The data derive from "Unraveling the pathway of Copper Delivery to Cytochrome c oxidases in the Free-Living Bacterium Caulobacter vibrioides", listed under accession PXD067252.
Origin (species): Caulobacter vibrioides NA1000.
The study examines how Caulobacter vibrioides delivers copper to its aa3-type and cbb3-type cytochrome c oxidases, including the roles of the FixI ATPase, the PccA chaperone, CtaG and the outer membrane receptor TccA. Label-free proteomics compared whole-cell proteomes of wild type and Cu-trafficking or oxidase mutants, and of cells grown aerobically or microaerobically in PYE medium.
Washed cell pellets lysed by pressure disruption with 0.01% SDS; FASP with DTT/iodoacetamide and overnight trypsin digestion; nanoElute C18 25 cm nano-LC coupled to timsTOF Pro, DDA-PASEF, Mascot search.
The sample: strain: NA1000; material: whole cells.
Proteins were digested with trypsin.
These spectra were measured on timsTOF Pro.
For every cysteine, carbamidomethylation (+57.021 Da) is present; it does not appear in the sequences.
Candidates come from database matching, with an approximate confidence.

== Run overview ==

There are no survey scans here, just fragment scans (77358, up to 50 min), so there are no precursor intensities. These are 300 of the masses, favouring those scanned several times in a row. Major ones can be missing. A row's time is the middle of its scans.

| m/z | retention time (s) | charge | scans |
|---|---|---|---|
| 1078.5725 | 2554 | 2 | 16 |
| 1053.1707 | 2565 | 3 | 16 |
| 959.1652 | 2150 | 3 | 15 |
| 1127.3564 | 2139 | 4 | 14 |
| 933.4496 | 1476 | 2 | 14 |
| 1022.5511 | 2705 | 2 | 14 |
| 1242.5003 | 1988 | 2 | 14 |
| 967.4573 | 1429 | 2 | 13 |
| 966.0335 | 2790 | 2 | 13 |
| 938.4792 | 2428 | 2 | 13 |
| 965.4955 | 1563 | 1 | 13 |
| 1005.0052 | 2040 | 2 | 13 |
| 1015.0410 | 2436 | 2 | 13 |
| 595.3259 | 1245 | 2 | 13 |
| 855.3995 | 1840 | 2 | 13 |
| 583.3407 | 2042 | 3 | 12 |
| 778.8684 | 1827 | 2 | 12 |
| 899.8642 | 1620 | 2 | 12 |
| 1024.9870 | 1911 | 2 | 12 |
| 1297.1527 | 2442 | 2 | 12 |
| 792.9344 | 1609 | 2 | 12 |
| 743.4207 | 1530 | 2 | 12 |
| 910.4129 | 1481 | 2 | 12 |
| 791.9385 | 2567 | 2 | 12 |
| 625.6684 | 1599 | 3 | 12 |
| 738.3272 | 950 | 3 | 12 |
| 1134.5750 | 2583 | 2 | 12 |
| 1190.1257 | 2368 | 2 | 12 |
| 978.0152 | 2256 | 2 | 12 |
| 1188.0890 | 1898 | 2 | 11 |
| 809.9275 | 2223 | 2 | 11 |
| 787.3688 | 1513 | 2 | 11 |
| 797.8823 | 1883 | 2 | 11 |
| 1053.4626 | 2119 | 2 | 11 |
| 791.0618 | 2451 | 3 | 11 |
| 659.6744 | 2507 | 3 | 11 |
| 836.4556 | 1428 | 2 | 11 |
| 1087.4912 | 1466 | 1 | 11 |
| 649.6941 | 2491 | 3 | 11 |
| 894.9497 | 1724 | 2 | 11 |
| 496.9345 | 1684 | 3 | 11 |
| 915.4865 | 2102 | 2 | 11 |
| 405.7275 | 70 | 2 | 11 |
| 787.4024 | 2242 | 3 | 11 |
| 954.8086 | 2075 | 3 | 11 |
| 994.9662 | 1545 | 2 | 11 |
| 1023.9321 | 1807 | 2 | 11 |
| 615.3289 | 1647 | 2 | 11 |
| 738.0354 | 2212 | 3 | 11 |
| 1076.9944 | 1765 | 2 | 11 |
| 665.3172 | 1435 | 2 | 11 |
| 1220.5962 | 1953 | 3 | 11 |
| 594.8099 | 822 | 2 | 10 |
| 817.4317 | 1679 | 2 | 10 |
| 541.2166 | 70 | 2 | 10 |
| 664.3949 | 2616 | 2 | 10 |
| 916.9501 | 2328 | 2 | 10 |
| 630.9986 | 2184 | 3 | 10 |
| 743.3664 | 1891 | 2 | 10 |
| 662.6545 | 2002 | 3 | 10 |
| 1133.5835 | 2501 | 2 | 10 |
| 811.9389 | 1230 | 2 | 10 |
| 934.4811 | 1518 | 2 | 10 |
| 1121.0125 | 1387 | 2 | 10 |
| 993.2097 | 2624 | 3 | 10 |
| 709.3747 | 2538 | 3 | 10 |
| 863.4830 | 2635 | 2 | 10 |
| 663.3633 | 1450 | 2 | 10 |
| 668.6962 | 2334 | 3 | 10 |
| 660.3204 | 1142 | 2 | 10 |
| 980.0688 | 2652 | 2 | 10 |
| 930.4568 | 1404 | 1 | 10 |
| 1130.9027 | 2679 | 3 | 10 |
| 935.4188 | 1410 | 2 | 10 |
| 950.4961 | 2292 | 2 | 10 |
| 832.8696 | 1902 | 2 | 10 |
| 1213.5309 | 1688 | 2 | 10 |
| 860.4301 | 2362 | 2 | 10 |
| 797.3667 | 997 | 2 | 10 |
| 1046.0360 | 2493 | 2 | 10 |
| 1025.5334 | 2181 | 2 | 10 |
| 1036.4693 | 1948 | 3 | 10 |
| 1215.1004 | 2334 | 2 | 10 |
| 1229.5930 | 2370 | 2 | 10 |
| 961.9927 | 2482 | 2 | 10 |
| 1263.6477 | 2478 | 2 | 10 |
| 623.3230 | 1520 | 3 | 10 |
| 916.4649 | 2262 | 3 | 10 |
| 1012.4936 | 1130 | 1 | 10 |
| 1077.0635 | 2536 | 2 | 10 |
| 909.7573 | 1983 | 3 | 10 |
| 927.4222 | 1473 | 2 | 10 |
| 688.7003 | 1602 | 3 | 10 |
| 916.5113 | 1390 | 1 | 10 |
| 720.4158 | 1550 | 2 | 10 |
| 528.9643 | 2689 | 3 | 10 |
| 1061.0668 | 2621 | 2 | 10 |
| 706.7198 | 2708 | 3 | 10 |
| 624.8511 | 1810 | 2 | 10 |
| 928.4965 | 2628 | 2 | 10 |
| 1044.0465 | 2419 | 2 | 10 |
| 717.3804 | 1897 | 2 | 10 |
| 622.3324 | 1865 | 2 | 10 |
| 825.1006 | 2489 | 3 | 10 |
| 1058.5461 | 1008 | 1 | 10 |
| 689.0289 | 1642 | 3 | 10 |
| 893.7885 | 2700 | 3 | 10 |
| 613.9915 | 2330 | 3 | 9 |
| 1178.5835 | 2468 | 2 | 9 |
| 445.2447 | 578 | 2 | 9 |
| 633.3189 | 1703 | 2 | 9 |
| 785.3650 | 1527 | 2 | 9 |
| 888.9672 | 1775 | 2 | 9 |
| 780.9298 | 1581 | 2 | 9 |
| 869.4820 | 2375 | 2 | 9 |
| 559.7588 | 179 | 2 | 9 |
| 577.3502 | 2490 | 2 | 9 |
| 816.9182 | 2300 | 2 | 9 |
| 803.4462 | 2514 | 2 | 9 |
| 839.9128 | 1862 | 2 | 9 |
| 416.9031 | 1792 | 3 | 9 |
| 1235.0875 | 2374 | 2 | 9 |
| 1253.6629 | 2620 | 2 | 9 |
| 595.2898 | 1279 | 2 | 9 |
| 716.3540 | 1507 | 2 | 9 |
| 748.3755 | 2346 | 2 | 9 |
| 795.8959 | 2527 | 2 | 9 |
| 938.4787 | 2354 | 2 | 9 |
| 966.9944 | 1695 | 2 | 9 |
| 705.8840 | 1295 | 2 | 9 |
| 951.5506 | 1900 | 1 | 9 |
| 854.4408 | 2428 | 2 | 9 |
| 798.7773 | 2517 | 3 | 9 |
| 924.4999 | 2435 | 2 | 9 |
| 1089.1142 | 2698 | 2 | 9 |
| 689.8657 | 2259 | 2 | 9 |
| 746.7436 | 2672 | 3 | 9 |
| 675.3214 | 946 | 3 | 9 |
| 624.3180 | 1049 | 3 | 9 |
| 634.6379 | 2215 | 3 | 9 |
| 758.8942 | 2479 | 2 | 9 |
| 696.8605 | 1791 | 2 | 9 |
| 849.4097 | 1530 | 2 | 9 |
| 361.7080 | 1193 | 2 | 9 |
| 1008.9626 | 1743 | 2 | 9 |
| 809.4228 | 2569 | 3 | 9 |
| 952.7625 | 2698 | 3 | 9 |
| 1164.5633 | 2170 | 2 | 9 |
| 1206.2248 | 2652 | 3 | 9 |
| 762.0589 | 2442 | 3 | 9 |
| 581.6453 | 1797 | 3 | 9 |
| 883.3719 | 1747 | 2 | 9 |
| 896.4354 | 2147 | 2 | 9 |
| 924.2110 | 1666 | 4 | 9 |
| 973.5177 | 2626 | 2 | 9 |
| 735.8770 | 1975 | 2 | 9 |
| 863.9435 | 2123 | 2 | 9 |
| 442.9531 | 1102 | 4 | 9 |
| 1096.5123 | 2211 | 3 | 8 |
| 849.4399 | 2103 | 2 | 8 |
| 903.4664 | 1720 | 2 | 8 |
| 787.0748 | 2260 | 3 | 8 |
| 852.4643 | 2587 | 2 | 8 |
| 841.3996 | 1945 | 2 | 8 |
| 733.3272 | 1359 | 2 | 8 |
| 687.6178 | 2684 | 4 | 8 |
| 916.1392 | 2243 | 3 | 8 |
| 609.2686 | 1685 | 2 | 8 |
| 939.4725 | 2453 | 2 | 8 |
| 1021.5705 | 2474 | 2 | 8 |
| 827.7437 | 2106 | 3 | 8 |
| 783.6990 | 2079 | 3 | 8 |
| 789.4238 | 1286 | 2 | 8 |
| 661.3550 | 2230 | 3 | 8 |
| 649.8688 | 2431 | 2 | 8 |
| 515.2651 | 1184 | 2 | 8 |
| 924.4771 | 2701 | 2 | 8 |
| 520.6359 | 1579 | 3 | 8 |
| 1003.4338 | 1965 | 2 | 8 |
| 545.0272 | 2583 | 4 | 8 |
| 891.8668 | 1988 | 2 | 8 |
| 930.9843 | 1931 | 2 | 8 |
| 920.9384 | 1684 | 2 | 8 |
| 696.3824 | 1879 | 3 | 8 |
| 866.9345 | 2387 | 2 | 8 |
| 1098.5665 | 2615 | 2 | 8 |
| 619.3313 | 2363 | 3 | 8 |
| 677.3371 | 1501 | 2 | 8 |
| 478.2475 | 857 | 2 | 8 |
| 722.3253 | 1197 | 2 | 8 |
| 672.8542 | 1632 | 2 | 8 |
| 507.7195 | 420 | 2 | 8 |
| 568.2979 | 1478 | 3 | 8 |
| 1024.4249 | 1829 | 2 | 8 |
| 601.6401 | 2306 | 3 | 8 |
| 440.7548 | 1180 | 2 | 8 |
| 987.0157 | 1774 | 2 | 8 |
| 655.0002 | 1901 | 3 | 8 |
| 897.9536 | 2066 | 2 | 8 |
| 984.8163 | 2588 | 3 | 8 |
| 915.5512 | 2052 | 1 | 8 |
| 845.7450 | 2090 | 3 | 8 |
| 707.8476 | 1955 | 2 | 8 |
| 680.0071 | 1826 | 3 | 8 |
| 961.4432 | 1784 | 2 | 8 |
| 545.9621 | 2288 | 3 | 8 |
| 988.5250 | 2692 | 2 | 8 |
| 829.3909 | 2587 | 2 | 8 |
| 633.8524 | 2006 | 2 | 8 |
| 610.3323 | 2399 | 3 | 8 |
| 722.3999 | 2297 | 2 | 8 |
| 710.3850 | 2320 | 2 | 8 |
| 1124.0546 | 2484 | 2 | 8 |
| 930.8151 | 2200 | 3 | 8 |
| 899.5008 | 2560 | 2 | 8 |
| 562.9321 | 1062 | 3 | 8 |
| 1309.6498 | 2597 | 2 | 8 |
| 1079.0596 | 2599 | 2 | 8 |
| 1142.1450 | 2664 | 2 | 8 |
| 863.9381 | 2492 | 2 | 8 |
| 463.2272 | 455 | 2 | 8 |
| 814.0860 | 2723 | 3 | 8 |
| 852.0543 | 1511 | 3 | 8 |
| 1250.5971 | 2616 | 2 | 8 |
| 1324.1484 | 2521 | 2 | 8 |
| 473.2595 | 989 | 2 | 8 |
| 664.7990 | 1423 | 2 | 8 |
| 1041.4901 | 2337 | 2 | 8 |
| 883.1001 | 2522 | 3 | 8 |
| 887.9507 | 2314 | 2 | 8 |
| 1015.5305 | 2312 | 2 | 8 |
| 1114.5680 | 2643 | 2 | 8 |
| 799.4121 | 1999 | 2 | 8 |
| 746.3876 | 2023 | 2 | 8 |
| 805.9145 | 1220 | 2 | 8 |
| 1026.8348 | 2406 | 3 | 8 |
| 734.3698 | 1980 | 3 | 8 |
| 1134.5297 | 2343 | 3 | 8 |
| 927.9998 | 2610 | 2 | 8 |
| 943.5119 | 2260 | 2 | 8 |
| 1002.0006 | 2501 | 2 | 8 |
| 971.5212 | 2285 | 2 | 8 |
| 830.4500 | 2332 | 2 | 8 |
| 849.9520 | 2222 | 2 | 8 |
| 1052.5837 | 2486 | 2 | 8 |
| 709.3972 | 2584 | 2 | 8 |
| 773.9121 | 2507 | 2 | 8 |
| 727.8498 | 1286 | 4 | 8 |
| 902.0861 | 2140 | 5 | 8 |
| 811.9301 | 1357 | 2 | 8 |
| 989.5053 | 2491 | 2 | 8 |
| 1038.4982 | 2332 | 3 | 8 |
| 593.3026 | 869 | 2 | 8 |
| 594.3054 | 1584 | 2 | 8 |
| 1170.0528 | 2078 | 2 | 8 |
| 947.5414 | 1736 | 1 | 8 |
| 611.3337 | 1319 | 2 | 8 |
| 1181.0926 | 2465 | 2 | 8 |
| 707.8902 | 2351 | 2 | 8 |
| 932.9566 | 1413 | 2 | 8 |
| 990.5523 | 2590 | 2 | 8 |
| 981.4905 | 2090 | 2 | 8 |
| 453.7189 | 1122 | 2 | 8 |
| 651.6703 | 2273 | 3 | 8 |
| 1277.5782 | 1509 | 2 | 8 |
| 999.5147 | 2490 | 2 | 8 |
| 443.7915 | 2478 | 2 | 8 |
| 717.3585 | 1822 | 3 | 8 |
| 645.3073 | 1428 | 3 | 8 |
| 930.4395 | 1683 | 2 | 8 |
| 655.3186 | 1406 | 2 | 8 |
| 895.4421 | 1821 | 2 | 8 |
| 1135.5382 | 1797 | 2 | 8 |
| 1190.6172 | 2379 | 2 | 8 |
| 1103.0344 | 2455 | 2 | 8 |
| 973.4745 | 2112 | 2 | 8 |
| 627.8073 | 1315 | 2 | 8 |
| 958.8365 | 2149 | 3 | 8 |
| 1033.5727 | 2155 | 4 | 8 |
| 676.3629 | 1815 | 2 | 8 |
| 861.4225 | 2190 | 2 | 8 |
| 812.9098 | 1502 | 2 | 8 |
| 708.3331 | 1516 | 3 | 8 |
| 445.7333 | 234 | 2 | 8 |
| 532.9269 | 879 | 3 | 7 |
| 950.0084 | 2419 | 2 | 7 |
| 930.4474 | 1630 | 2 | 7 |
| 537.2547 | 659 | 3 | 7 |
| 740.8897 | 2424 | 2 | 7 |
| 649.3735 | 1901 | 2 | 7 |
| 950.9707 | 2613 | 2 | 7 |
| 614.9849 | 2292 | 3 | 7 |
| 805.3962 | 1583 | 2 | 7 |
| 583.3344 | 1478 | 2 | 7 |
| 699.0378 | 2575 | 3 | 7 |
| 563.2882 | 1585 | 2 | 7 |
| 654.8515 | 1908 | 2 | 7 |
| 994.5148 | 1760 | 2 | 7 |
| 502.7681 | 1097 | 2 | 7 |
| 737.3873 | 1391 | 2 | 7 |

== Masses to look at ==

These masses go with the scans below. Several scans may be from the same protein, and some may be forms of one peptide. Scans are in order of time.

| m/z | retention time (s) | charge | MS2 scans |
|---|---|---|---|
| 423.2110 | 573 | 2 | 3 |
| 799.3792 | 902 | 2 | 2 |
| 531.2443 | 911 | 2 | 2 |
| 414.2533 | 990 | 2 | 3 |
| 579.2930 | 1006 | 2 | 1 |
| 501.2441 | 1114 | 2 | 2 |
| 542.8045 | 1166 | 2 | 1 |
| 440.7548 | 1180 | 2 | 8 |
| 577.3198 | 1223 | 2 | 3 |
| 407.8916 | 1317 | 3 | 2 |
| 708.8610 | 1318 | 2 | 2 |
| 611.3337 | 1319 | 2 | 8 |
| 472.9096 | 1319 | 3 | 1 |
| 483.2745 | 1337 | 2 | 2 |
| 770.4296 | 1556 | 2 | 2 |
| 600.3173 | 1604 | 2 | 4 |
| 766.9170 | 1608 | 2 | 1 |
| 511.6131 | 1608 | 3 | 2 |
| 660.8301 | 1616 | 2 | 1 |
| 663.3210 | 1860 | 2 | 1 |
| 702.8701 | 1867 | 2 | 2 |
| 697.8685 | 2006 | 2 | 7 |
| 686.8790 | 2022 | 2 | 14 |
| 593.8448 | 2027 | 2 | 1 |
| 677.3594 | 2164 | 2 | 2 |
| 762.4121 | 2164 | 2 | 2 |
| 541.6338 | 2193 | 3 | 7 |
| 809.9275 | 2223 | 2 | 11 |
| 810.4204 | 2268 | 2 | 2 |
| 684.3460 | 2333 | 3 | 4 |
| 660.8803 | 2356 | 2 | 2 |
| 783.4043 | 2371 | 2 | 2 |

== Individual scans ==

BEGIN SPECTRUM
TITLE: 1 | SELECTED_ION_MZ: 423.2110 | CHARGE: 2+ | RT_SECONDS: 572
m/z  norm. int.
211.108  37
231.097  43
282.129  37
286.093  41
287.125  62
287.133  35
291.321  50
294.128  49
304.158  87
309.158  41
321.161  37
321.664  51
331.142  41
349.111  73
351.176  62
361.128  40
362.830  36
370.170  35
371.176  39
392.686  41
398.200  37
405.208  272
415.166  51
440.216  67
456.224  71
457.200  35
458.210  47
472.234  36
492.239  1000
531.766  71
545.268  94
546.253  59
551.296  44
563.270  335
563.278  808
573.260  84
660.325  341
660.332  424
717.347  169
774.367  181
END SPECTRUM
First choice: AGGPASTER
Estimated probability: 99%
Protein: Isoprenyl transferase (uppS, Q9A707)
Interpreted peaks: 304.158: y2 | 405.208: y3 | 492.239: y4 | 563.278: y5 | 660.332: y6 | 717.347: y7 | 774.367: y8 | 287.133: y2-NH3 | 545.268: y5-H2O | 546.253: y5-NH3 | 321.664: y6-H2O^2 | 231.097: internal TE

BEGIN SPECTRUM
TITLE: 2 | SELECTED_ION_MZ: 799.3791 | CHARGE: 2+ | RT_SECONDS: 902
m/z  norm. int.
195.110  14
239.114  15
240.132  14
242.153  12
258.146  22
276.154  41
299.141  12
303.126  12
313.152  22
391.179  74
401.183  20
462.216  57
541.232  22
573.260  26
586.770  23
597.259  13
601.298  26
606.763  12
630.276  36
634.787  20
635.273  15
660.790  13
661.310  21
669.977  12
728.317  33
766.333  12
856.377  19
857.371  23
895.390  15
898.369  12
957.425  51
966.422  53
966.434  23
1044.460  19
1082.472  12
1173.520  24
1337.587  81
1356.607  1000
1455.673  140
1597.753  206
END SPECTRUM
First choice: unknown

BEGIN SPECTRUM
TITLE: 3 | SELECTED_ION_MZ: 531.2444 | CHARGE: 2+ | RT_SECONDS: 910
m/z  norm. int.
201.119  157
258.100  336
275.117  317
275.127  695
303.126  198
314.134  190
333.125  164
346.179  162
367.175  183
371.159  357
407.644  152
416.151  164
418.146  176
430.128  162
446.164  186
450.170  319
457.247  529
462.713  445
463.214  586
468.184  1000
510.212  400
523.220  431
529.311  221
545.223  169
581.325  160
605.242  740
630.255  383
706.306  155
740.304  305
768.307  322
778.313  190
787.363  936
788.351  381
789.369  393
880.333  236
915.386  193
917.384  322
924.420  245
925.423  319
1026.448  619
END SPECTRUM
First choice: HHGGTDYFK
Estimated probability: 99%
Protein: ABM family monooxygenase (CCNA_02216, A0A0H3CA45)
Interpreted peaks: 457.247: y3 | 787.363: y7 | 924.420: y8 | 462.713: y8^2 | 275.127: b2 | 605.242: b6 | 303.126: b6^2 | 768.307: b7 | 915.386: b8 | 314.134: b3-H2O | 371.159: b4-H2O

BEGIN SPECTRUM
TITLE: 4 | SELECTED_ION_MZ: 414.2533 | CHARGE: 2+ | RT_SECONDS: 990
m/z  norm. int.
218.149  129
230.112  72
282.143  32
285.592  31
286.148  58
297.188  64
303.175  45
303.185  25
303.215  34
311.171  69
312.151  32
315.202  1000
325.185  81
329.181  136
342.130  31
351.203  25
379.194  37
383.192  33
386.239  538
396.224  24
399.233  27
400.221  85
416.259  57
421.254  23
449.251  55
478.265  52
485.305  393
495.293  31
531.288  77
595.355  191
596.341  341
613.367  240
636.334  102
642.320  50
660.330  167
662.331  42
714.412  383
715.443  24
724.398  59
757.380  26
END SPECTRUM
First choice: LTQVAPAK
Estimated probability: 99%
Protein: OmpW family outer membrane cation channel (ompW, A0A0H3C811)
Interpreted peaks: 218.149: y2 | 315.202: y3 | 386.239: y4 | 485.305: y5 | 613.367: y6 | 714.412: y7 | 596.341: y6-NH3 | 325.185: b3-H2O | 495.293: b5-H2O | 230.112: internal TQ | 311.171: internal TQV-H2O | 329.181: internal TQV | 396.224: internal QVAP | 400.221: internal TQVA

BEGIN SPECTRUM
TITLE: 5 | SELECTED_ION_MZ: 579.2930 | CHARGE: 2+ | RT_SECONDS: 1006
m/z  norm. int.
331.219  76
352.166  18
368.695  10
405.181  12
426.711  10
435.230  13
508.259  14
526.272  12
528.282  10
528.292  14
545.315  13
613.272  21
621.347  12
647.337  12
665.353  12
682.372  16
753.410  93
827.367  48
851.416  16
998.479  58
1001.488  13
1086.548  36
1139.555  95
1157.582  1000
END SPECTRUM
First choice: AAFDAHVDRR
Estimated probability: 99%
Protein: DUF2939 domain-containing protein (CCNA_00039, A0A0H3C4C3)
Interpreted peaks: 331.219: y2 | 545.315: y4 | 682.372: y5 | 753.410: y6 | 508.259: y8^2 | 1086.548: y9 | 405.181: b4 | 613.272: b6 | 827.367: b8 | 528.292: y4-NH3 | 665.353: y5-NH3 | 368.695: y6-NH3^2 | 851.416: y7-NH3 | 998.479: y8-NH3 | 1157.582: p

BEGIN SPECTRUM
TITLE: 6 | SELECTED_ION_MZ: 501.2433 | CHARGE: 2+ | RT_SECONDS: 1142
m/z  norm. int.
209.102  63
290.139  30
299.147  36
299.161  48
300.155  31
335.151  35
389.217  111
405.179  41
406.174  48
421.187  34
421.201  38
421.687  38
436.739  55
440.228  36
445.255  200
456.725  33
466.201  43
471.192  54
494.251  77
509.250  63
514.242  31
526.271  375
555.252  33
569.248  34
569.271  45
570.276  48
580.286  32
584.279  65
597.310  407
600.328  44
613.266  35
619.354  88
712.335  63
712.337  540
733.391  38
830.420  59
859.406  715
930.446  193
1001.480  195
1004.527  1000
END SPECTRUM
Against scan 5, the neutral mass is about 156.10 Da lighter. Recurring here: scan 5's b4 and b6. Shifted by that mass: that scan's y4 to 389.217 (y3 here), y5 to 526.271 (y4 here), y6 to 597.310 (y5 here), y9 to 930.446 (y8 here).
First choice: AAFDAHVDR
Estimated probability: 99%
Protein: DUF2939 domain-containing protein (CCNA_00039, A0A0H3C4C3)
Interpreted peaks: 389.217: y3 | 526.271: y4 | 597.310: y5 | 299.161: y5^2 | 859.406: y7 | 930.446: y8 | 405.179: b4 | 613.266: b6 | 712.337: b7 | 509.250: y4-NH3 | 580.286: y5-NH3 | 421.201: y7-H2O^2 | 421.687: y7-NH3^2 | 456.725: y8-H2O^2 | 1001.480: p | 209.102: internal AH

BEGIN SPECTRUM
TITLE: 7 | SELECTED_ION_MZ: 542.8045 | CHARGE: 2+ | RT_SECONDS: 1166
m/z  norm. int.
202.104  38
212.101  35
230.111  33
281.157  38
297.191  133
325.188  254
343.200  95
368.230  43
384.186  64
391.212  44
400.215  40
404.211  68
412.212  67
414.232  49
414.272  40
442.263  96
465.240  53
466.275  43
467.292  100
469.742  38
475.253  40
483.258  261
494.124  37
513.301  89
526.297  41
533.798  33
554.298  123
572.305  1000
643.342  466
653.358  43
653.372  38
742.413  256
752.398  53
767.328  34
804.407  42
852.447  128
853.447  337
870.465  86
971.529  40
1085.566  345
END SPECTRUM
Compared with scan 4, this peptide measures about 257.10 Da heavier. Moved by the same mass: scan 4's y2 to 475.253 (y5 here), y3 to 572.305 (y6 here), y4 to 643.342 (y7 here), y5 to 742.413 (y8 here), y6 to 870.465 (y9 here).
First choice: LTQVAPAKDAA
Estimated probability: 99%
Protein: OmpW family outer membrane cation channel (ompW, A0A0H3C811)
Interpreted peaks: 404.211: y4 | 475.253: y5 | 572.305: y6 | 643.342: y7 | 742.413: y8 | 870.465: y9 | 971.529: y10 | 343.200: b3 | 442.263: b4 | 513.301: b5 | 554.298: y6-H2O | 852.447: y9-H2O | 853.447: y9-NH3 | 325.188: b3-H2O | 414.272: a4 | 533.798: p-H2O^2 | 297.191: internal PAK | 368.230: internal APAK | 483.258: internal PAKDA

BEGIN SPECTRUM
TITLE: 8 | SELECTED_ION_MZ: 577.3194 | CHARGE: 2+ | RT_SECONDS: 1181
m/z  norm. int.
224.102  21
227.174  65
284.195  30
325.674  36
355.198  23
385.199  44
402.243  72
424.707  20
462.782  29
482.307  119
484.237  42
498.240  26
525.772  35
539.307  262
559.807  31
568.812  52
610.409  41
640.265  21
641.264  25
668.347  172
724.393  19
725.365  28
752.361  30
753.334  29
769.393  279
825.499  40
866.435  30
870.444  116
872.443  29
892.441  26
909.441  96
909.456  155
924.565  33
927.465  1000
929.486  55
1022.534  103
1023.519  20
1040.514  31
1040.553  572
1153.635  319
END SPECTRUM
First choice: ILGTTEHNIR
Estimated probability: 99%
Protein: OmpW family outer membrane cation channel (ompW, A0A0H3C811)
Interpreted peaks: 402.243: y3 | 539.307: y4 | 668.347: y5 | 769.393: y6 | 385.199: y6^2 | 870.444: y7 | 927.465: y8 | 1040.553: y9 | 227.174: b2 | 284.195: b3 | 866.435: b8 | 325.674: y5-H2O^2 | 752.361: y6-NH3 | 909.456: y8-H2O | 1022.534: y9-H2O | 1023.519: y9-NH3 | 568.812: p-NH3^2 | 1153.635: p

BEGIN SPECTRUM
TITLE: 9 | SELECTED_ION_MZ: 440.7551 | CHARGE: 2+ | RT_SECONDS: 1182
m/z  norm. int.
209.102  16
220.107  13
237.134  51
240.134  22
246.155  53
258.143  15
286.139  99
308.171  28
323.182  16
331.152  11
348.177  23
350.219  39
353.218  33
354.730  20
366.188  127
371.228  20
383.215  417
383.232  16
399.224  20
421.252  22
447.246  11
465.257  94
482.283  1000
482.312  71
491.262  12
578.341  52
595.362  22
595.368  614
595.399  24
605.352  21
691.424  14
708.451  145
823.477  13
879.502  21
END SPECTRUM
First choice: GDLIVHAR
Estimated probability: 99%
Protein: OmpW family outer membrane cation channel (ompW, A0A0H3C811)
Interpreted peaks: 246.155: y2 | 383.215: y3 | 482.283: y4 | 595.368: y5 | 708.451: y6 | 354.730: y6^2 | 823.477: y7 | 286.139: b3 | 399.224: b4 | 366.188: y3-NH3 | 465.257: y4-NH3 | 578.341: y5-NH3 | 691.424: y6-NH3 | 258.143: a3 | 371.228: a4 | 209.102: internal HA | 237.134: internal VH | 308.171: internal VHA | 350.219: internal IVH

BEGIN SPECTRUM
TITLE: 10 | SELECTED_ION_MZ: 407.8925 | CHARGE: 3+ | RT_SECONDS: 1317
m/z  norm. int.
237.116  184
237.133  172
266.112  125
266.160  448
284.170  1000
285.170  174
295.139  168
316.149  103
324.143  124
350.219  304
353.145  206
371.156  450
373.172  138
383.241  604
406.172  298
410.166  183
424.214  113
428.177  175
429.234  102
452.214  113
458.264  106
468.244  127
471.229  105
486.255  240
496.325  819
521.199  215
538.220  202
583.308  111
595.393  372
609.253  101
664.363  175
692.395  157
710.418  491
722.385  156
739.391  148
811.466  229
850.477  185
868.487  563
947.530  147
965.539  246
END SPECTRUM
First choice: AQGPGTDVLVHK
Estimated probability: 99%
Protein: OmpW family outer membrane cation channel (ompW, A0A0H3C811)
Interpreted peaks: 284.170: y2 | 383.241: y3 | 496.325: y4 | 595.393: y5 | 710.418: y6 | 811.466: y7 | 868.487: y8 | 965.539: y9 | 266.160: y2-H2O | 850.477: y8-H2O | 947.530: y9-H2O | 237.133: internal VH | 316.149: internal TDV | 350.219: internal LVH | 371.156: internal PGTD | 373.172: internal GTDV | 429.234: internal TDVL | 583.308: internal PGTDVL

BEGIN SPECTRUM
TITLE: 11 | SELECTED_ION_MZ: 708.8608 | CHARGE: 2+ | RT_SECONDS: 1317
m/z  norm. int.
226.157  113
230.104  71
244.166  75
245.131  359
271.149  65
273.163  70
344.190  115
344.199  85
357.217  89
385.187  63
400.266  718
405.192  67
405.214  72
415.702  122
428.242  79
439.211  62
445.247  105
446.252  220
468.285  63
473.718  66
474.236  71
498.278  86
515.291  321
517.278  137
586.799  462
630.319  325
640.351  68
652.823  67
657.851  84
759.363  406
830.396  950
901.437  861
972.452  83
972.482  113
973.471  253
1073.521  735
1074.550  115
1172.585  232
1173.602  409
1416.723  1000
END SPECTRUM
First choice: IMVTAAAEDDPKR
Estimated probability: 99%
Protein: Protein-L-isoaspartate O-methyltransferase (pcm, B8GX51)
Interpreted peaks: 400.266: y3 | 515.291: y4 | 630.319: y5 | 759.363: y6 | 830.396: y7 | 415.702: y7^2 | 901.437: y8 | 972.482: y9 | 1073.521: y10 | 1172.585: y11 | 586.799: y11^2 | 245.131: b2 | 344.199: b3 | 445.247: b4 | 498.278: b5-H2O | 640.351: b7-H2O

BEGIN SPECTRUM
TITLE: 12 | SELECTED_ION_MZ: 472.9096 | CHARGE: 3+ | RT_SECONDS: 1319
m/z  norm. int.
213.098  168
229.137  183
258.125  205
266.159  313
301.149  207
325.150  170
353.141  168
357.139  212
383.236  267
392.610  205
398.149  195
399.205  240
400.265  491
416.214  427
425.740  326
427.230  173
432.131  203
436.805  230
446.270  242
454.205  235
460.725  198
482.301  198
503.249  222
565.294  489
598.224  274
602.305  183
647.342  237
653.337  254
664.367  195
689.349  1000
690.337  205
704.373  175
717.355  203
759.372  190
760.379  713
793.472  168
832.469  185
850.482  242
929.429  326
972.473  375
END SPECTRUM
Same neutral mass as scan 11, at another charge and at about the same time. Recurring here: that scan's y3, y6 and y9.
First choice: IMVTAAAEDDPKR
Estimated probability: 90%
Protein: Protein-L-isoaspartate O-methyltransferase (pcm, B8GX51)
Interpreted peaks: 400.265: y3 | 759.372: y6 | 972.473: y9 | 383.236: y3-NH3 | 427.230: b4-H2O

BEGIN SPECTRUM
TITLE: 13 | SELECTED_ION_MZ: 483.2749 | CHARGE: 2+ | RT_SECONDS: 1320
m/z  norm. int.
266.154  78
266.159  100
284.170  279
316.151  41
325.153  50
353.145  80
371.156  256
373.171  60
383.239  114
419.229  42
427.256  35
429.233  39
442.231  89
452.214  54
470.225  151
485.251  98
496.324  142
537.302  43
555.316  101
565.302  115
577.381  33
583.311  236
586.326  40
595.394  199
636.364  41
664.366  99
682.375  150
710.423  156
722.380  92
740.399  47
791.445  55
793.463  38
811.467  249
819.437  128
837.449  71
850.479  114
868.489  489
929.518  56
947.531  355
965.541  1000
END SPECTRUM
Relative to scan 10, the neutral mass is about 256.12 Da lighter. Recurring here: that scan's y2, y3, y4, y5, y6, y7 and y8.
First choice: PGTDVLVHK
Estimated probability: 99%
Protein: OmpW family outer membrane cation channel (ompW, A0A0H3C811)
Interpreted peaks: 284.170: y2 | 383.239: y3 | 496.324: y4 | 595.394: y5 | 710.423: y6 | 811.467: y7 | 868.489: y8 | 371.156: b4 | 470.225: b5 | 583.311: b6 | 682.375: b7 | 819.437: b8 | 266.159: y2-H2O | 793.463: y7-H2O | 850.479: y8-H2O | 353.145: b4-H2O | 452.214: b5-H2O | 565.302: b6-H2O | 664.366: b7-H2O | 442.231: a5 | 555.316: a6 | 791.445: a8 | 965.541: p | 316.151: internal TDV | 373.171: internal GTDV | 427.256: internal DVLV | 429.233: internal TDVL

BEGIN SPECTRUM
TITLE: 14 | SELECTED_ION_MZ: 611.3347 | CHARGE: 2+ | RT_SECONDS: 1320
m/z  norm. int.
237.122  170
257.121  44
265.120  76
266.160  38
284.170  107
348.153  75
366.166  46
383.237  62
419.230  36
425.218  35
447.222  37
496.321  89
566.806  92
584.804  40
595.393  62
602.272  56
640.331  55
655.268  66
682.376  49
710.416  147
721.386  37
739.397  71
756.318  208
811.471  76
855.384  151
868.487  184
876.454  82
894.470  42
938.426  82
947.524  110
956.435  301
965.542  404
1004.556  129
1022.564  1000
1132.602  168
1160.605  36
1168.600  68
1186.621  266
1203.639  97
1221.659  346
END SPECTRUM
The same neutral mass as scan 10, in a different charge state and at about the same time. Shared peaks include scan 10's y2, y3, y4, y5, y6, y7, y8 and y9.
First choice: AQGPGTDVLVHK
Estimated probability: 99%
Protein: OmpW family outer membrane cation channel (ompW, A0A0H3C811)
Interpreted peaks: 284.170: y2 | 383.237: y3 | 496.321: y4 | 595.393: y5 | 710.416: y6 | 811.471: y7 | 868.487: y8 | 965.542: y9 | 1022.564: y10 | 257.121: b3 | 266.160: y2-H2O | 947.524: y9-H2O | 1004.556: y10-H2O | 1132.602: y11-H2O | 566.806: y11-H2O^2 | 1221.659: p
Likely interfering peptide: TYTVTDDSYR, 2+, precursor 610.78. Ions: 265.120: b2 | 366.166: b3 | 655.268: y5 | 756.318: y6 | 855.384: y7 | 956.435: y8

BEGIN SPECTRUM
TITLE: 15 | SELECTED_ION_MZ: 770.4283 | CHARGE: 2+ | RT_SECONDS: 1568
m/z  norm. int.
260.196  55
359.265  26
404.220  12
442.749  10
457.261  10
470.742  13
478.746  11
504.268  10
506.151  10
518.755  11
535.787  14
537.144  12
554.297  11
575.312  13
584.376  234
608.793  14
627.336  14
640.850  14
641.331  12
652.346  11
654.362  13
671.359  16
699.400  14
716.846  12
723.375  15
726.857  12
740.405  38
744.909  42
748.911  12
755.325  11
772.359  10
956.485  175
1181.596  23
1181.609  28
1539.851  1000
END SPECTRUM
First choice: ALRDQGVTDPQVLK
Estimated probability: 90%
Protein: Protein-L-isoaspartate O-methyltransferase (pcm, B8GX51)
Interpreted peaks: 260.196: y2 | 359.265: y3 | 584.376: y5 | 699.400: y6 | 641.331: b6 | 740.405: b7 | 956.485: b9 | 478.746: b9^2 | 1181.596: b11 | 1181.609: y11-H2O | 723.375: b7-NH3 | 518.755: b10-NH3^2 | 1539.851: p

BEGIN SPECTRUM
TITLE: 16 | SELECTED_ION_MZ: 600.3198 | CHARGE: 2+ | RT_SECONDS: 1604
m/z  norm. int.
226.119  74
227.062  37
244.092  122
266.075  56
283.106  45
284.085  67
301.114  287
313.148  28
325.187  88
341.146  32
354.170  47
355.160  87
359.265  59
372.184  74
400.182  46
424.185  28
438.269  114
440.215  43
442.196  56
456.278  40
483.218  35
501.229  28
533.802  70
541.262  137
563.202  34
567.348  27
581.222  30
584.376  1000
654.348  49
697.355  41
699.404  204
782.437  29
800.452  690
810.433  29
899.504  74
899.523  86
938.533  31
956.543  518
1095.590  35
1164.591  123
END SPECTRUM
Against scan 15, this peptide measures about 340.22 Da lighter. The peaks in common include scan 15's y3, y5 and y6. Moved by the same mass: scan 15's b6 to 301.114 (b3 here), b7 to 400.182 (b4 here).
First choice: DQGVTDPQVLK
Estimated probability: 99%
Protein: Protein-L-isoaspartate O-methyltransferase (pcm, B8GX51)
Interpreted peaks: 359.265: y3 | 584.376: y5 | 699.404: y6 | 800.452: y7 | 899.523: y8 | 956.543: y9 | 244.092: b2 | 301.114: b3 | 400.182: b4 | 501.229: b5 | 567.348: y5-NH3 | 782.437: y7-H2O | 938.533: y9-H2O | 533.802: y10-H2O^2 | 283.106: b3-H2O | 284.085: b3-NH3 | 483.218: b5-H2O | 226.119: internal PQ | 325.187: internal PQV | 341.146: internal DPQ | 438.269: internal PQVL | 440.215: internal DPQV | 442.196: internal TDPQ

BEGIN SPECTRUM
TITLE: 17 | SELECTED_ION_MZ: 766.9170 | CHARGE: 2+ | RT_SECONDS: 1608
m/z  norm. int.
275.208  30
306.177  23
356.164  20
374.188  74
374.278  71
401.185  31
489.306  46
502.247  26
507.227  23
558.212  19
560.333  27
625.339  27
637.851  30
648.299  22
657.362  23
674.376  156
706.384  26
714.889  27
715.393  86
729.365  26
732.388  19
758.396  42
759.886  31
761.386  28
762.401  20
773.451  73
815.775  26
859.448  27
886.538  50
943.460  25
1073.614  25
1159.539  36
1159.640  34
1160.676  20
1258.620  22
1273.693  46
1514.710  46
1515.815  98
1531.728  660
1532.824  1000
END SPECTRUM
First choice: MKNSWLVNADVKK
Estimated probability: 99%
Protein: OmpW family outer membrane cation channel (ompW, A0A0H3C811)
Interpreted peaks: 275.208: y2 | 374.278: y3 | 489.306: y4 | 560.333: y5 | 674.376: y6 | 773.451: y7 | 886.538: y8 | 1159.640: y10 | 1273.693: y11 | 374.188: b3 | 859.448: b7 | 1159.539: b10 | 1258.620: b11 | 657.362: y6-NH3 | 758.396: p-NH3^2 | 1532.824: p

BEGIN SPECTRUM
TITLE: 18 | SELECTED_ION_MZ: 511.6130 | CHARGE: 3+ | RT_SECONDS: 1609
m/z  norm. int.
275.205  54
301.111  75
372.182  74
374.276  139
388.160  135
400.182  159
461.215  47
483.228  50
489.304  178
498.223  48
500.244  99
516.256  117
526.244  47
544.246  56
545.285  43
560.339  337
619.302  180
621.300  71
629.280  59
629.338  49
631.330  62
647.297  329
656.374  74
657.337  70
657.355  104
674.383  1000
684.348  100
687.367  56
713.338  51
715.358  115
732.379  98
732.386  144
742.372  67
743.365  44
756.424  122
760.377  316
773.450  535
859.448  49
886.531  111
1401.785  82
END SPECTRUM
The same neutral mass as scan 17, in a different charge state and at about the same time. Shared peaks include scan 17's b7, y2, y3, y4, y5, y6, y7 and y8.
First choice: MKNSWLVNADVKK
Estimated probability: 99%
Protein: OmpW family outer membrane cation channel (ompW, A0A0H3C811)
Interpreted peaks: 275.205: y2 | 374.276: y3 | 489.304: y4 | 560.339: y5 | 674.383: y6 | 773.450: y7 | 886.531: y8 | 1401.785: y12 | 461.215: b4 | 647.297: b5 | 760.377: b6 | 859.448: b7 | 656.374: y6-H2O | 657.355: y6-NH3 | 756.424: y7-NH3 | 629.280: b5-H2O | 742.372: b6-H2O | 372.182: b6-NH3^2 | 621.300: b11-NH3^2 | 619.302: a5 | 732.386: a6 | 301.111: internal NAD | 388.160: internal NSW | 400.182: internal VNAD | 516.256: internal KNSW

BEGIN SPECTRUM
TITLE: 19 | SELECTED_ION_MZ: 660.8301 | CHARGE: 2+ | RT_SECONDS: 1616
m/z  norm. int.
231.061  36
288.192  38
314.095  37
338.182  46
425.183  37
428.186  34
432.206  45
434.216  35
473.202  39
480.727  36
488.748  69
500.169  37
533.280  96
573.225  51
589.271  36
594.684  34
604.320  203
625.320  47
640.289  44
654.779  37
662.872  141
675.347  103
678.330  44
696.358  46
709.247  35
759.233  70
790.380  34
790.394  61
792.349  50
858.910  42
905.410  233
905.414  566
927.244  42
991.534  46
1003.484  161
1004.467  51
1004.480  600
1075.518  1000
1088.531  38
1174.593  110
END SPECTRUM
First choice: RYGGVAADDVAVAG
Estimated probability: 99%
Protein: Isoprenyl transferase (uppS, Q9A707)
Interpreted peaks: 434.216: b4 | 533.280: b5 | 604.320: b6 | 675.347: b7 | 338.182: b7^2 | 790.380: b8 | 905.410: b9 | 1004.480: b10 | 1075.518: b11 | 1174.593: b12 | 231.061: internal DD

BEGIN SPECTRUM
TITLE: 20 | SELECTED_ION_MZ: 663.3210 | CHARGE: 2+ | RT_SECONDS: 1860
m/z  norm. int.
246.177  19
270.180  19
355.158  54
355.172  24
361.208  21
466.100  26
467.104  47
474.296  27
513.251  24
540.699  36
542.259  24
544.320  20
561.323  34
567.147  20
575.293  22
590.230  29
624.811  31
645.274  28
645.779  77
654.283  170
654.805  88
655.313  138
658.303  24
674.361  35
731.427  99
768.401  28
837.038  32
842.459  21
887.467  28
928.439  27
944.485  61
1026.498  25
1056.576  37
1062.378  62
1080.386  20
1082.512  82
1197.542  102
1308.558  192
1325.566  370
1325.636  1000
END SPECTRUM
First choice: KDGPCLMTFTR
Estimated probability: 99%
Protein: DUF2939 domain-containing protein (CCNA_00039, A0A0H3C4C3)
Interpreted peaks: 655.313: y5 | 768.401: y6 | 928.439: y7 | 513.251: y8^2 | 1082.512: y9 | 1197.542: y10 | 654.283: b6-NH3 | 654.805: p-NH3^2 | 1325.636: p
Likely interfering peptide: VAVLGGGVVGSNAAR, 2+, precursor 663.88. Ions: 270.180: b3 | 575.293: y6 | 674.361: y7 | 887.467: y10 | 944.485: y11

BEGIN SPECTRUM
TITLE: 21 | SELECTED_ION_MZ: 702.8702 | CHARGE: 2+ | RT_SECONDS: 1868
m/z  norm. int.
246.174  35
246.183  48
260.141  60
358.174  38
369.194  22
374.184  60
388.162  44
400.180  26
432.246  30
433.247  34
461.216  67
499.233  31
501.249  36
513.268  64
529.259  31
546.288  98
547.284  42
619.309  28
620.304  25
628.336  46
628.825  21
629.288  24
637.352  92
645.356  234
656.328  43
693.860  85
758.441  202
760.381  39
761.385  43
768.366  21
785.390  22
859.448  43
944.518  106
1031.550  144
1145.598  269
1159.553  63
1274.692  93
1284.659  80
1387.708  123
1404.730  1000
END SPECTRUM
Compared with scan 18, the neutral mass is about 128.09 Da lighter. Shared peaks include scan 18's b4, b6 and b7. Moved by the same mass: scan 18's y3 to 246.183 (y2 here), y5 to 432.246 (y4 here), y6 to 546.288 (y5 here), y7 to 645.356 (y6 here), y8 to 758.441 (y7 here).
First choice: MKNSWLVNADVK
Estimated probability: 99%
Protein: OmpW family outer membrane cation channel (ompW, A0A0H3C811)
Interpreted peaks: 246.183: y2 | 432.246: y4 | 546.288: y5 | 645.356: y6 | 758.441: y7 | 944.518: y8 | 1031.550: y9 | 1145.598: y10 | 637.352: y11^2 | 260.141: b2 | 374.184: b3 | 461.216: b4 | 760.381: b6 | 859.448: b7 | 1159.553: b10 | 529.259: y5-NH3 | 628.336: y6-NH3 | 629.288: b5-H2O | 693.860: p-H2O^2 | 1404.730: p | 388.162: internal NSW | 400.180: internal VNAD | 501.249: internal NSWL

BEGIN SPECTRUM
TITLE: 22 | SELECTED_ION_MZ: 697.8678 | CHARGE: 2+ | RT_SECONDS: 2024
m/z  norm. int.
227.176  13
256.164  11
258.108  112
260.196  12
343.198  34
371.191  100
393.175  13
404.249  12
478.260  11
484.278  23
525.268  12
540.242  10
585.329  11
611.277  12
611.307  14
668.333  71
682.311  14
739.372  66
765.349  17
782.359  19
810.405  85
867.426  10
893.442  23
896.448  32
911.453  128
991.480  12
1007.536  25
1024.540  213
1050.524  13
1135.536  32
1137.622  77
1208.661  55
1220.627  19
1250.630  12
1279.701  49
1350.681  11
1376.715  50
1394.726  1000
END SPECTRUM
First choice: unidentified

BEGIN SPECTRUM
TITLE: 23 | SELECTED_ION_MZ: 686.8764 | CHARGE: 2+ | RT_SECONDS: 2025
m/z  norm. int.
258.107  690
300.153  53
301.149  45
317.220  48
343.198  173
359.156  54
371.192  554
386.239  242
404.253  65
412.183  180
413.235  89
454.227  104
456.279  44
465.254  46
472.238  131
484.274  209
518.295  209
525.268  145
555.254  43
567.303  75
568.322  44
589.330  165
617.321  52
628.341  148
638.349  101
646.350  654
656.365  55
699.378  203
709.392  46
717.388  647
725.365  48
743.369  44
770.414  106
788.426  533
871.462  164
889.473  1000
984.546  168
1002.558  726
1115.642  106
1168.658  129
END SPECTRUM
First choice: DAAILTAAGANSGLK
Estimated probability: 99%
Protein: OmpW family outer membrane cation channel (ompW, A0A0H3C811)
Interpreted peaks: 317.220: y3 | 404.253: y4 | 518.295: y5 | 589.330: y6 | 646.350: y7 | 717.388: y8 | 788.426: y9 | 889.473: y10 | 1002.558: y11 | 1115.642: y12 | 258.107: b3 | 371.192: b4 | 484.274: b5 | 656.365: b7 | 386.239: y4-H2O | 628.341: y7-H2O | 699.378: y8-H2O | 770.414: y9-H2O | 871.462: y10-H2O | 984.546: y11-H2O | 1168.658: y13-H2O | 638.349: b7-H2O | 709.392: b8-H2O | 343.198: a4 | 456.279: a5 | 301.149: internal TAAG

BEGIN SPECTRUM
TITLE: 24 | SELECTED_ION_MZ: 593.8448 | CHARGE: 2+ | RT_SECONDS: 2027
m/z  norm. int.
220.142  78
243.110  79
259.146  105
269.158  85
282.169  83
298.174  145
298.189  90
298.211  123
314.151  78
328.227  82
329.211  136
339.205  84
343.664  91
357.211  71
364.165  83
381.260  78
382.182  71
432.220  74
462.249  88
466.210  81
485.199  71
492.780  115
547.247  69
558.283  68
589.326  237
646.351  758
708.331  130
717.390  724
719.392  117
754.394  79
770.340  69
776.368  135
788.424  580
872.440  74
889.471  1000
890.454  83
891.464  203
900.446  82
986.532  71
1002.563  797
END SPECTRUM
Against scan 23, this peptide measures about 186.06 Da lighter. Shared peaks include that scan's y6, y7, y8, y9, y10 and y11. Shifted by that mass: that scan's b5 to 298.211 (b3 here).
First choice: AILTAAGANSGLK
Estimated probability: 99%
Protein: OmpW family outer membrane cation channel (ompW, A0A0H3C811)
Interpreted peaks: 589.326: y6 | 646.351: y7 | 717.390: y8 | 788.424: y9 | 889.471: y10 | 1002.563: y11 | 298.211: b3 | 872.440: y10-NH3 | 492.780: y11-H2O^2 | 243.110: internal GAN | 357.211: internal LTAA

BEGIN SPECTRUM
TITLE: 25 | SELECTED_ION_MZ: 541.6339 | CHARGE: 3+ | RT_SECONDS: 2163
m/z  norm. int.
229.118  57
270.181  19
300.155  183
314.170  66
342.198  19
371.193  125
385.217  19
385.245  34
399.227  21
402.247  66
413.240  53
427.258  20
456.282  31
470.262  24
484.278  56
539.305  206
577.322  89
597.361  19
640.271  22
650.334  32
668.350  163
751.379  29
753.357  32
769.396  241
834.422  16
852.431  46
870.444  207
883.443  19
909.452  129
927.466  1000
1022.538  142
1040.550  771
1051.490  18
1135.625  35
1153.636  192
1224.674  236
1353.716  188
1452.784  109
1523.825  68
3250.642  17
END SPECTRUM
Relative to scan 8, the neutral mass is about 469.26 Da heavier. Recurring here: that scan's y3, y4, y5, y6, y7, y8 and y9.
First choice: VAVEAILGTTEHNIR
Estimated probability: 99%
Protein: OmpW family outer membrane cation channel (ompW, A0A0H3C811)
Interpreted peaks: 402.247: y3 | 539.305: y4 | 668.350: y5 | 769.396: y6 | 870.444: y7 | 927.466: y8 | 1040.550: y9 | 1153.636: y10 | 577.322: y10^2 | 1224.674: y11 | 1353.716: y12 | 1452.784: y13 | 1523.825: y14 | 270.181: b3 | 399.227: b4 | 470.262: b5 | 385.217: y3-NH3 | 650.334: y5-H2O | 751.379: y6-H2O | 852.431: y7-H2O | 909.452: y8-H2O | 1022.538: y9-H2O | 1135.625: y10-H2O | 229.118: internal VE | 300.155: internal AVE | 314.170: internal EAI | 371.193: internal AVEA | 385.245: internal ILGT | 413.240: internal VEAI | 427.258: internal EAIL

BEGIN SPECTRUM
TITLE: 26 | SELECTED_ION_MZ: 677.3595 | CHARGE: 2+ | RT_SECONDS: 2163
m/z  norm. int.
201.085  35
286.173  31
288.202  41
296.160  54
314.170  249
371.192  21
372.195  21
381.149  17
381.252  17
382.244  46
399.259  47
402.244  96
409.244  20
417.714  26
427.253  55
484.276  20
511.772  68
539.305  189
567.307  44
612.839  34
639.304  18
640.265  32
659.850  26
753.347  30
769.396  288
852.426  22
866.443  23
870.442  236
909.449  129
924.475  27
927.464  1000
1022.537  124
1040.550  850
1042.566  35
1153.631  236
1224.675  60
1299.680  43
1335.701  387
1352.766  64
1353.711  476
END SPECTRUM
Relative to scan 8, the neutral mass is about 200.08 Da heavier. The peaks in common include scan 8's y3, y4, y6, y7, y8 and y9. Shifted by that mass: that scan's b2 to 427.253 (b4 here), b3 to 484.276 (b5 here).
First choice: EAILGTTEHNIR
Estimated probability: 99%
Protein: OmpW family outer membrane cation channel (ompW, A0A0H3C811)
Interpreted peaks: 288.202: y2 | 402.244: y3 | 539.305: y4 | 769.396: y6 | 870.442: y7 | 927.464: y8 | 1040.550: y9 | 1153.631: y10 | 1224.675: y11 | 612.839: y11^2 | 201.085: b2 | 314.170: b3 | 427.253: b4 | 484.276: b5 | 852.426: y7-H2O | 909.449: y8-H2O | 1022.537: y9-H2O | 511.772: y9-H2O^2 | 296.160: b3-H2O | 409.244: b4-H2O | 567.307: b6-H2O | 286.173: a3 | 399.259: a4 | 1353.711: p | 381.149: internal EHN

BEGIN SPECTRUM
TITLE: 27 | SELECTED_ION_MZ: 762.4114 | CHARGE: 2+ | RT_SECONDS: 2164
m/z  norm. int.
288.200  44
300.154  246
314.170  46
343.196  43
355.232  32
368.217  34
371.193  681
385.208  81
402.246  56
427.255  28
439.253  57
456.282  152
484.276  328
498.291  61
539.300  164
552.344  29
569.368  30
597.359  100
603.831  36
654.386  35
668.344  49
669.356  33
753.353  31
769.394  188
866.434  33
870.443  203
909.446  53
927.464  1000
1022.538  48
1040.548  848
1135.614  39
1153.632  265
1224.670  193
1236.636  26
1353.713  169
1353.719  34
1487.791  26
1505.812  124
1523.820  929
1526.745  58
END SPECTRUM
Relative to scan 25, the neutral mass is about 99.07 Da lighter. Recurring here: scan 25's y5, y6, y7, y8, y9, y10, y11 and y12. Shifted by that mass: that scan's b4 to 300.154 (b3 here), b5 to 371.193 (b4 here).
First choice: AVEAILGTTEHNIR
Estimated probability: 99%
Protein: OmpW family outer membrane cation channel (ompW, A0A0H3C811)
Interpreted peaks: 288.200: y2 | 402.246: y3 | 539.300: y4 | 668.344: y5 | 769.394: y6 | 870.443: y7 | 927.464: y8 | 1040.548: y9 | 1153.632: y10 | 1224.670: y11 | 1353.713: y12 | 300.154: b3 | 371.193: b4 | 484.276: b5 | 597.359: b6 | 654.386: b7 | 909.446: y8-H2O | 1022.538: y9-H2O | 1135.614: y10-H2O | 603.831: y11-H2O^2 | 343.196: a4 | 456.282: a5 | 569.368: a6 | 1523.820: p | 314.170: internal EAI | 355.232: internal AILG | 427.255: internal EAIL

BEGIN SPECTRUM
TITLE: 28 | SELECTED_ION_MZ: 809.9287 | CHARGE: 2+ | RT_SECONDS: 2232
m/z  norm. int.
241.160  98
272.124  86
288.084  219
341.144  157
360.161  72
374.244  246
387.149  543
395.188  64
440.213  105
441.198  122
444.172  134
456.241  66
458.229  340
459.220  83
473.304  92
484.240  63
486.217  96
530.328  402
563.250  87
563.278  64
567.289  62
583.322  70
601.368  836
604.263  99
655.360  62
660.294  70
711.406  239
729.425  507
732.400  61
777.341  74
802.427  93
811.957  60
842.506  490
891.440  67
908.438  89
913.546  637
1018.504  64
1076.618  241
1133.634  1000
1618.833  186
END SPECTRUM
First choice: VDDGVGYALQAGVNIK
Estimated probability: 99%
Protein: OmpW family outer membrane cation channel (ompW, A0A0H3C811)
Interpreted peaks: 374.244: y3 | 473.304: y4 | 530.328: y5 | 601.368: y6 | 729.425: y7 | 842.506: y8 | 913.546: y9 | 1076.618: y10 | 1133.634: y11 | 387.149: b4 | 486.217: b5 | 777.341: b8 | 1618.833: p | 272.124: internal DGV | 288.084: internal DDG

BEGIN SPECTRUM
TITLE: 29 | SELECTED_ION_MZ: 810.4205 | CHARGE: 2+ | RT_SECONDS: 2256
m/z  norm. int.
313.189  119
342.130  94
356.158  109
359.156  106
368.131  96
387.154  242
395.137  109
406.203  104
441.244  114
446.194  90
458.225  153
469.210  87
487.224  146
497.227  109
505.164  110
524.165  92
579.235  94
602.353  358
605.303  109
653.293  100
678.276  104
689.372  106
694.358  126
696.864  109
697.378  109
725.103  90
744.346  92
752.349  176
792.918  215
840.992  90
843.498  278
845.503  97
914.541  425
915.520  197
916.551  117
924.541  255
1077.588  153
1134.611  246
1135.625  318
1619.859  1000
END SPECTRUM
Compared with scan 28, this peptide measures about 0.98 Da heavier. Shared peaks include scan 28's b4. Shifted by that mass: scan 28's y6 to 602.353, y8 to 843.498, y9 to 914.541, y10 to 1077.588, y11 to 1134.611.
First choice: VDDGVGYALQAGVN[Deamidated]IK
Estimated probability: 80%
Protein: OmpW family outer membrane cation channel (ompW, A0A0H3C811), if the peptide is right
Interpreted peaks: 602.353: y6 | 843.498: y8 | 914.541: y9 | 1077.588: y10 | 1134.611: y11 | 387.154: b4 | 694.358: y14-H2O^2 | 359.156: a4 | 313.189: internal ALQ

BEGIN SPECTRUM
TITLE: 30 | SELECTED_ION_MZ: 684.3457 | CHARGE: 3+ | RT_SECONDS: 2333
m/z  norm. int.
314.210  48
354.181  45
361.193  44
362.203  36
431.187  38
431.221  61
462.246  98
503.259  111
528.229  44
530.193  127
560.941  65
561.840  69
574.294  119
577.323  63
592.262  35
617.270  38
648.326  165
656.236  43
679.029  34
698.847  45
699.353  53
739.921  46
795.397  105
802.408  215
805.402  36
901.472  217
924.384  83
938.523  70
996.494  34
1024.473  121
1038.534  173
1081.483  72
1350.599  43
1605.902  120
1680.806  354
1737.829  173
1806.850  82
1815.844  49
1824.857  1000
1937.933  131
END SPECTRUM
First choice: ILSGPGMEDLHVDLAAAEGR
Estimated probability: 90%
Protein: Glucokinase (glk, B8GXA8)
Interpreted peaks: 503.259: y5 | 574.294: y6 | 802.408: y8 | 901.472: y9 | 1038.534: y10 | 1680.806: y16 | 1737.829: y17 | 1824.857: y18 | 1937.933: y19 | 314.210: b3 | 1806.850: y18-H2O | 530.193: internal PGMED
Likely interfering peptide: GETGDNFWTWR, 2+, precursor 684.80. Ions: 462.246: y3 | 648.326: y4 | 795.397: y5 | 1024.473: y7 | 1081.483: y8

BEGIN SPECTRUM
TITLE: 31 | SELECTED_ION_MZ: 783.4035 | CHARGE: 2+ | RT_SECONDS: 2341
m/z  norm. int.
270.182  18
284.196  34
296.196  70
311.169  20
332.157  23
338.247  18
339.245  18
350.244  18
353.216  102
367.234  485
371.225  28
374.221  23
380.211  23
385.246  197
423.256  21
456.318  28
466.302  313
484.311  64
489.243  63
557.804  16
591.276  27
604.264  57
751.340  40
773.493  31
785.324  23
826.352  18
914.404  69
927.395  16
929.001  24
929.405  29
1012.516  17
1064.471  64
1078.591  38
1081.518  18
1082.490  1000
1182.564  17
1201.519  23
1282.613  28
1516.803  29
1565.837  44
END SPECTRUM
First choice: none found

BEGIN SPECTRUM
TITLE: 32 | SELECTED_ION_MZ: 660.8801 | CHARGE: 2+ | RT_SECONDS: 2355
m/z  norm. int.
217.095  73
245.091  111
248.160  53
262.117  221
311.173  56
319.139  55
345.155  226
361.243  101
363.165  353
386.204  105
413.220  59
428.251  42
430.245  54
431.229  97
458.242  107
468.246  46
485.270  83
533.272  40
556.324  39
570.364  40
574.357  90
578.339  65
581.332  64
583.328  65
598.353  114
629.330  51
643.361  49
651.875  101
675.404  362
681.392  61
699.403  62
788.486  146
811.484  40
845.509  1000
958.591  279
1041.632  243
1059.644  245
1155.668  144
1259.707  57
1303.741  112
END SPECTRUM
First choice: FNTLGLTNVITK
Estimated probability: 99%
Protein: Protein-L-isoaspartate O-methyltransferase (pcm, B8GX51)
Interpreted peaks: 248.160: y2 | 361.243: y3 | 574.357: y5 | 675.404: y6 | 788.486: y7 | 845.509: y8 | 958.591: y9 | 1059.644: y10 | 262.117: b2 | 363.165: b3 | 533.272: b5 | 1041.632: y10-H2O | 1155.668: y11-H2O | 578.339: y11-H2O^2 | 245.091: b2-NH3 | 345.155: b3-H2O | 458.242: b4-H2O | 629.330: b6-NH3 | 651.875: p-H2O^2 | 386.204: internal NTLG | 428.251: internal LTNV

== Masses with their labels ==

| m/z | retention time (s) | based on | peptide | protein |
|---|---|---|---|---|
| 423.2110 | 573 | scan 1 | AGGPASTER | uppS |
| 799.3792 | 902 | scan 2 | unknown | - |
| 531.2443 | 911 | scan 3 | HHGGTDYFK | ABM family monooxygenase (A0A0H3CA45) |
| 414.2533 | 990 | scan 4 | LTQVAPAK | ompW |
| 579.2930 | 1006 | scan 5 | AAFDAHVDRR | DUF2939 domain-containing protein (A0A0H3C4C3) |
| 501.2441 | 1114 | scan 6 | AAFDAHVDR | DUF2939 domain-containing protein (A0A0H3C4C3) |
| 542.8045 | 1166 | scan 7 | LTQVAPAKDAA | ompW |
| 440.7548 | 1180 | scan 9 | GDLIVHAR | ompW |
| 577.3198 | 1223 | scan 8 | ILGTTEHNIR | ompW |
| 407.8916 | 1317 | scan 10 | AQGPGTDVLVHK | ompW |
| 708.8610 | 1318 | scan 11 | IMVTAAAEDDPKR | pcm |
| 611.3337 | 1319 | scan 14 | AQGPGTDVLVHK | ompW |
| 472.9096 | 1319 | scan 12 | IMVTAAAEDDPKR | pcm |
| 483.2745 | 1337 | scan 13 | PGTDVLVHK | ompW |
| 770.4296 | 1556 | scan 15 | ALRDQGVTDPQVLK | pcm |
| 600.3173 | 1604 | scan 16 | DQGVTDPQVLK | pcm |
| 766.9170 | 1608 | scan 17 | MKNSWLVNADVKK | ompW |
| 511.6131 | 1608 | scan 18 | MKNSWLVNADVKK | ompW |
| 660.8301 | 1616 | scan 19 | RYGGVAADDVAVAG | uppS |
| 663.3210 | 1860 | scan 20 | KDGPCLMTFTR | DUF2939 domain-containing protein (A0A0H3C4C3) |
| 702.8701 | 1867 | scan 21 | MKNSWLVNADVK | ompW |
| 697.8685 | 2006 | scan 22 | unknown | - |
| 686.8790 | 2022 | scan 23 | DAAILTAAGANSGLK | ompW |
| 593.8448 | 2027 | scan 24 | AILTAAGANSGLK | ompW |
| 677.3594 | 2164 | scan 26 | EAILGTTEHNIR | ompW |
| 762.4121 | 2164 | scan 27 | AVEAILGTTEHNIR | ompW |
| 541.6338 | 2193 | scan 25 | VAVEAILGTTEHNIR | ompW |
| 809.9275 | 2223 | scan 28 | VDDGVGYALQAGVNIK | ompW |
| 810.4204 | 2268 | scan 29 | VDDGVGYALQAGVN[Deamidated]IK (uncertain) | ompW, if the peptide is right |
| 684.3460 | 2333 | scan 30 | ILSGPGMEDLHVDLAAAEGR | glk |
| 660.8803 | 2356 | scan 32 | FNTLGLTNVITK | pcm |
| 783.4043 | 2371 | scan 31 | unknown | - |

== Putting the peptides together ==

- Scans 1 and 19: 2 peptides of Isoprenyl transferase (uppS, Q9A707). These scans cover residues 14-22 and 246-259 of its 259 residues.
- Scans 4, 7, 8, 9, 10, 13, 14, 17, 18, 21, 23, 24, 25, 26, 27 and 28: 14 peptides of OmpW family outer membrane cation channel (ompW, A0A0H3C811). These scans cover residues 30-60, 81-107 and 153-181 of its 214 residues. Scan 29 may belong here too.
- Scans 5, 6 and 20: 3 peptides of DUF2939 domain-containing protein (CCNA_00039, A0A0H3C4C3). These scans cover residues 46-55 and 142-152 of its 172 residues.
- Scans 11, 12, 15, 16 and 32: 4 peptides of Protein-L-isoaspartate O-methyltransferase (pcm, B8GX51). These scans cover residues 22-35, 127-138 and 155-167 of its 222 residues.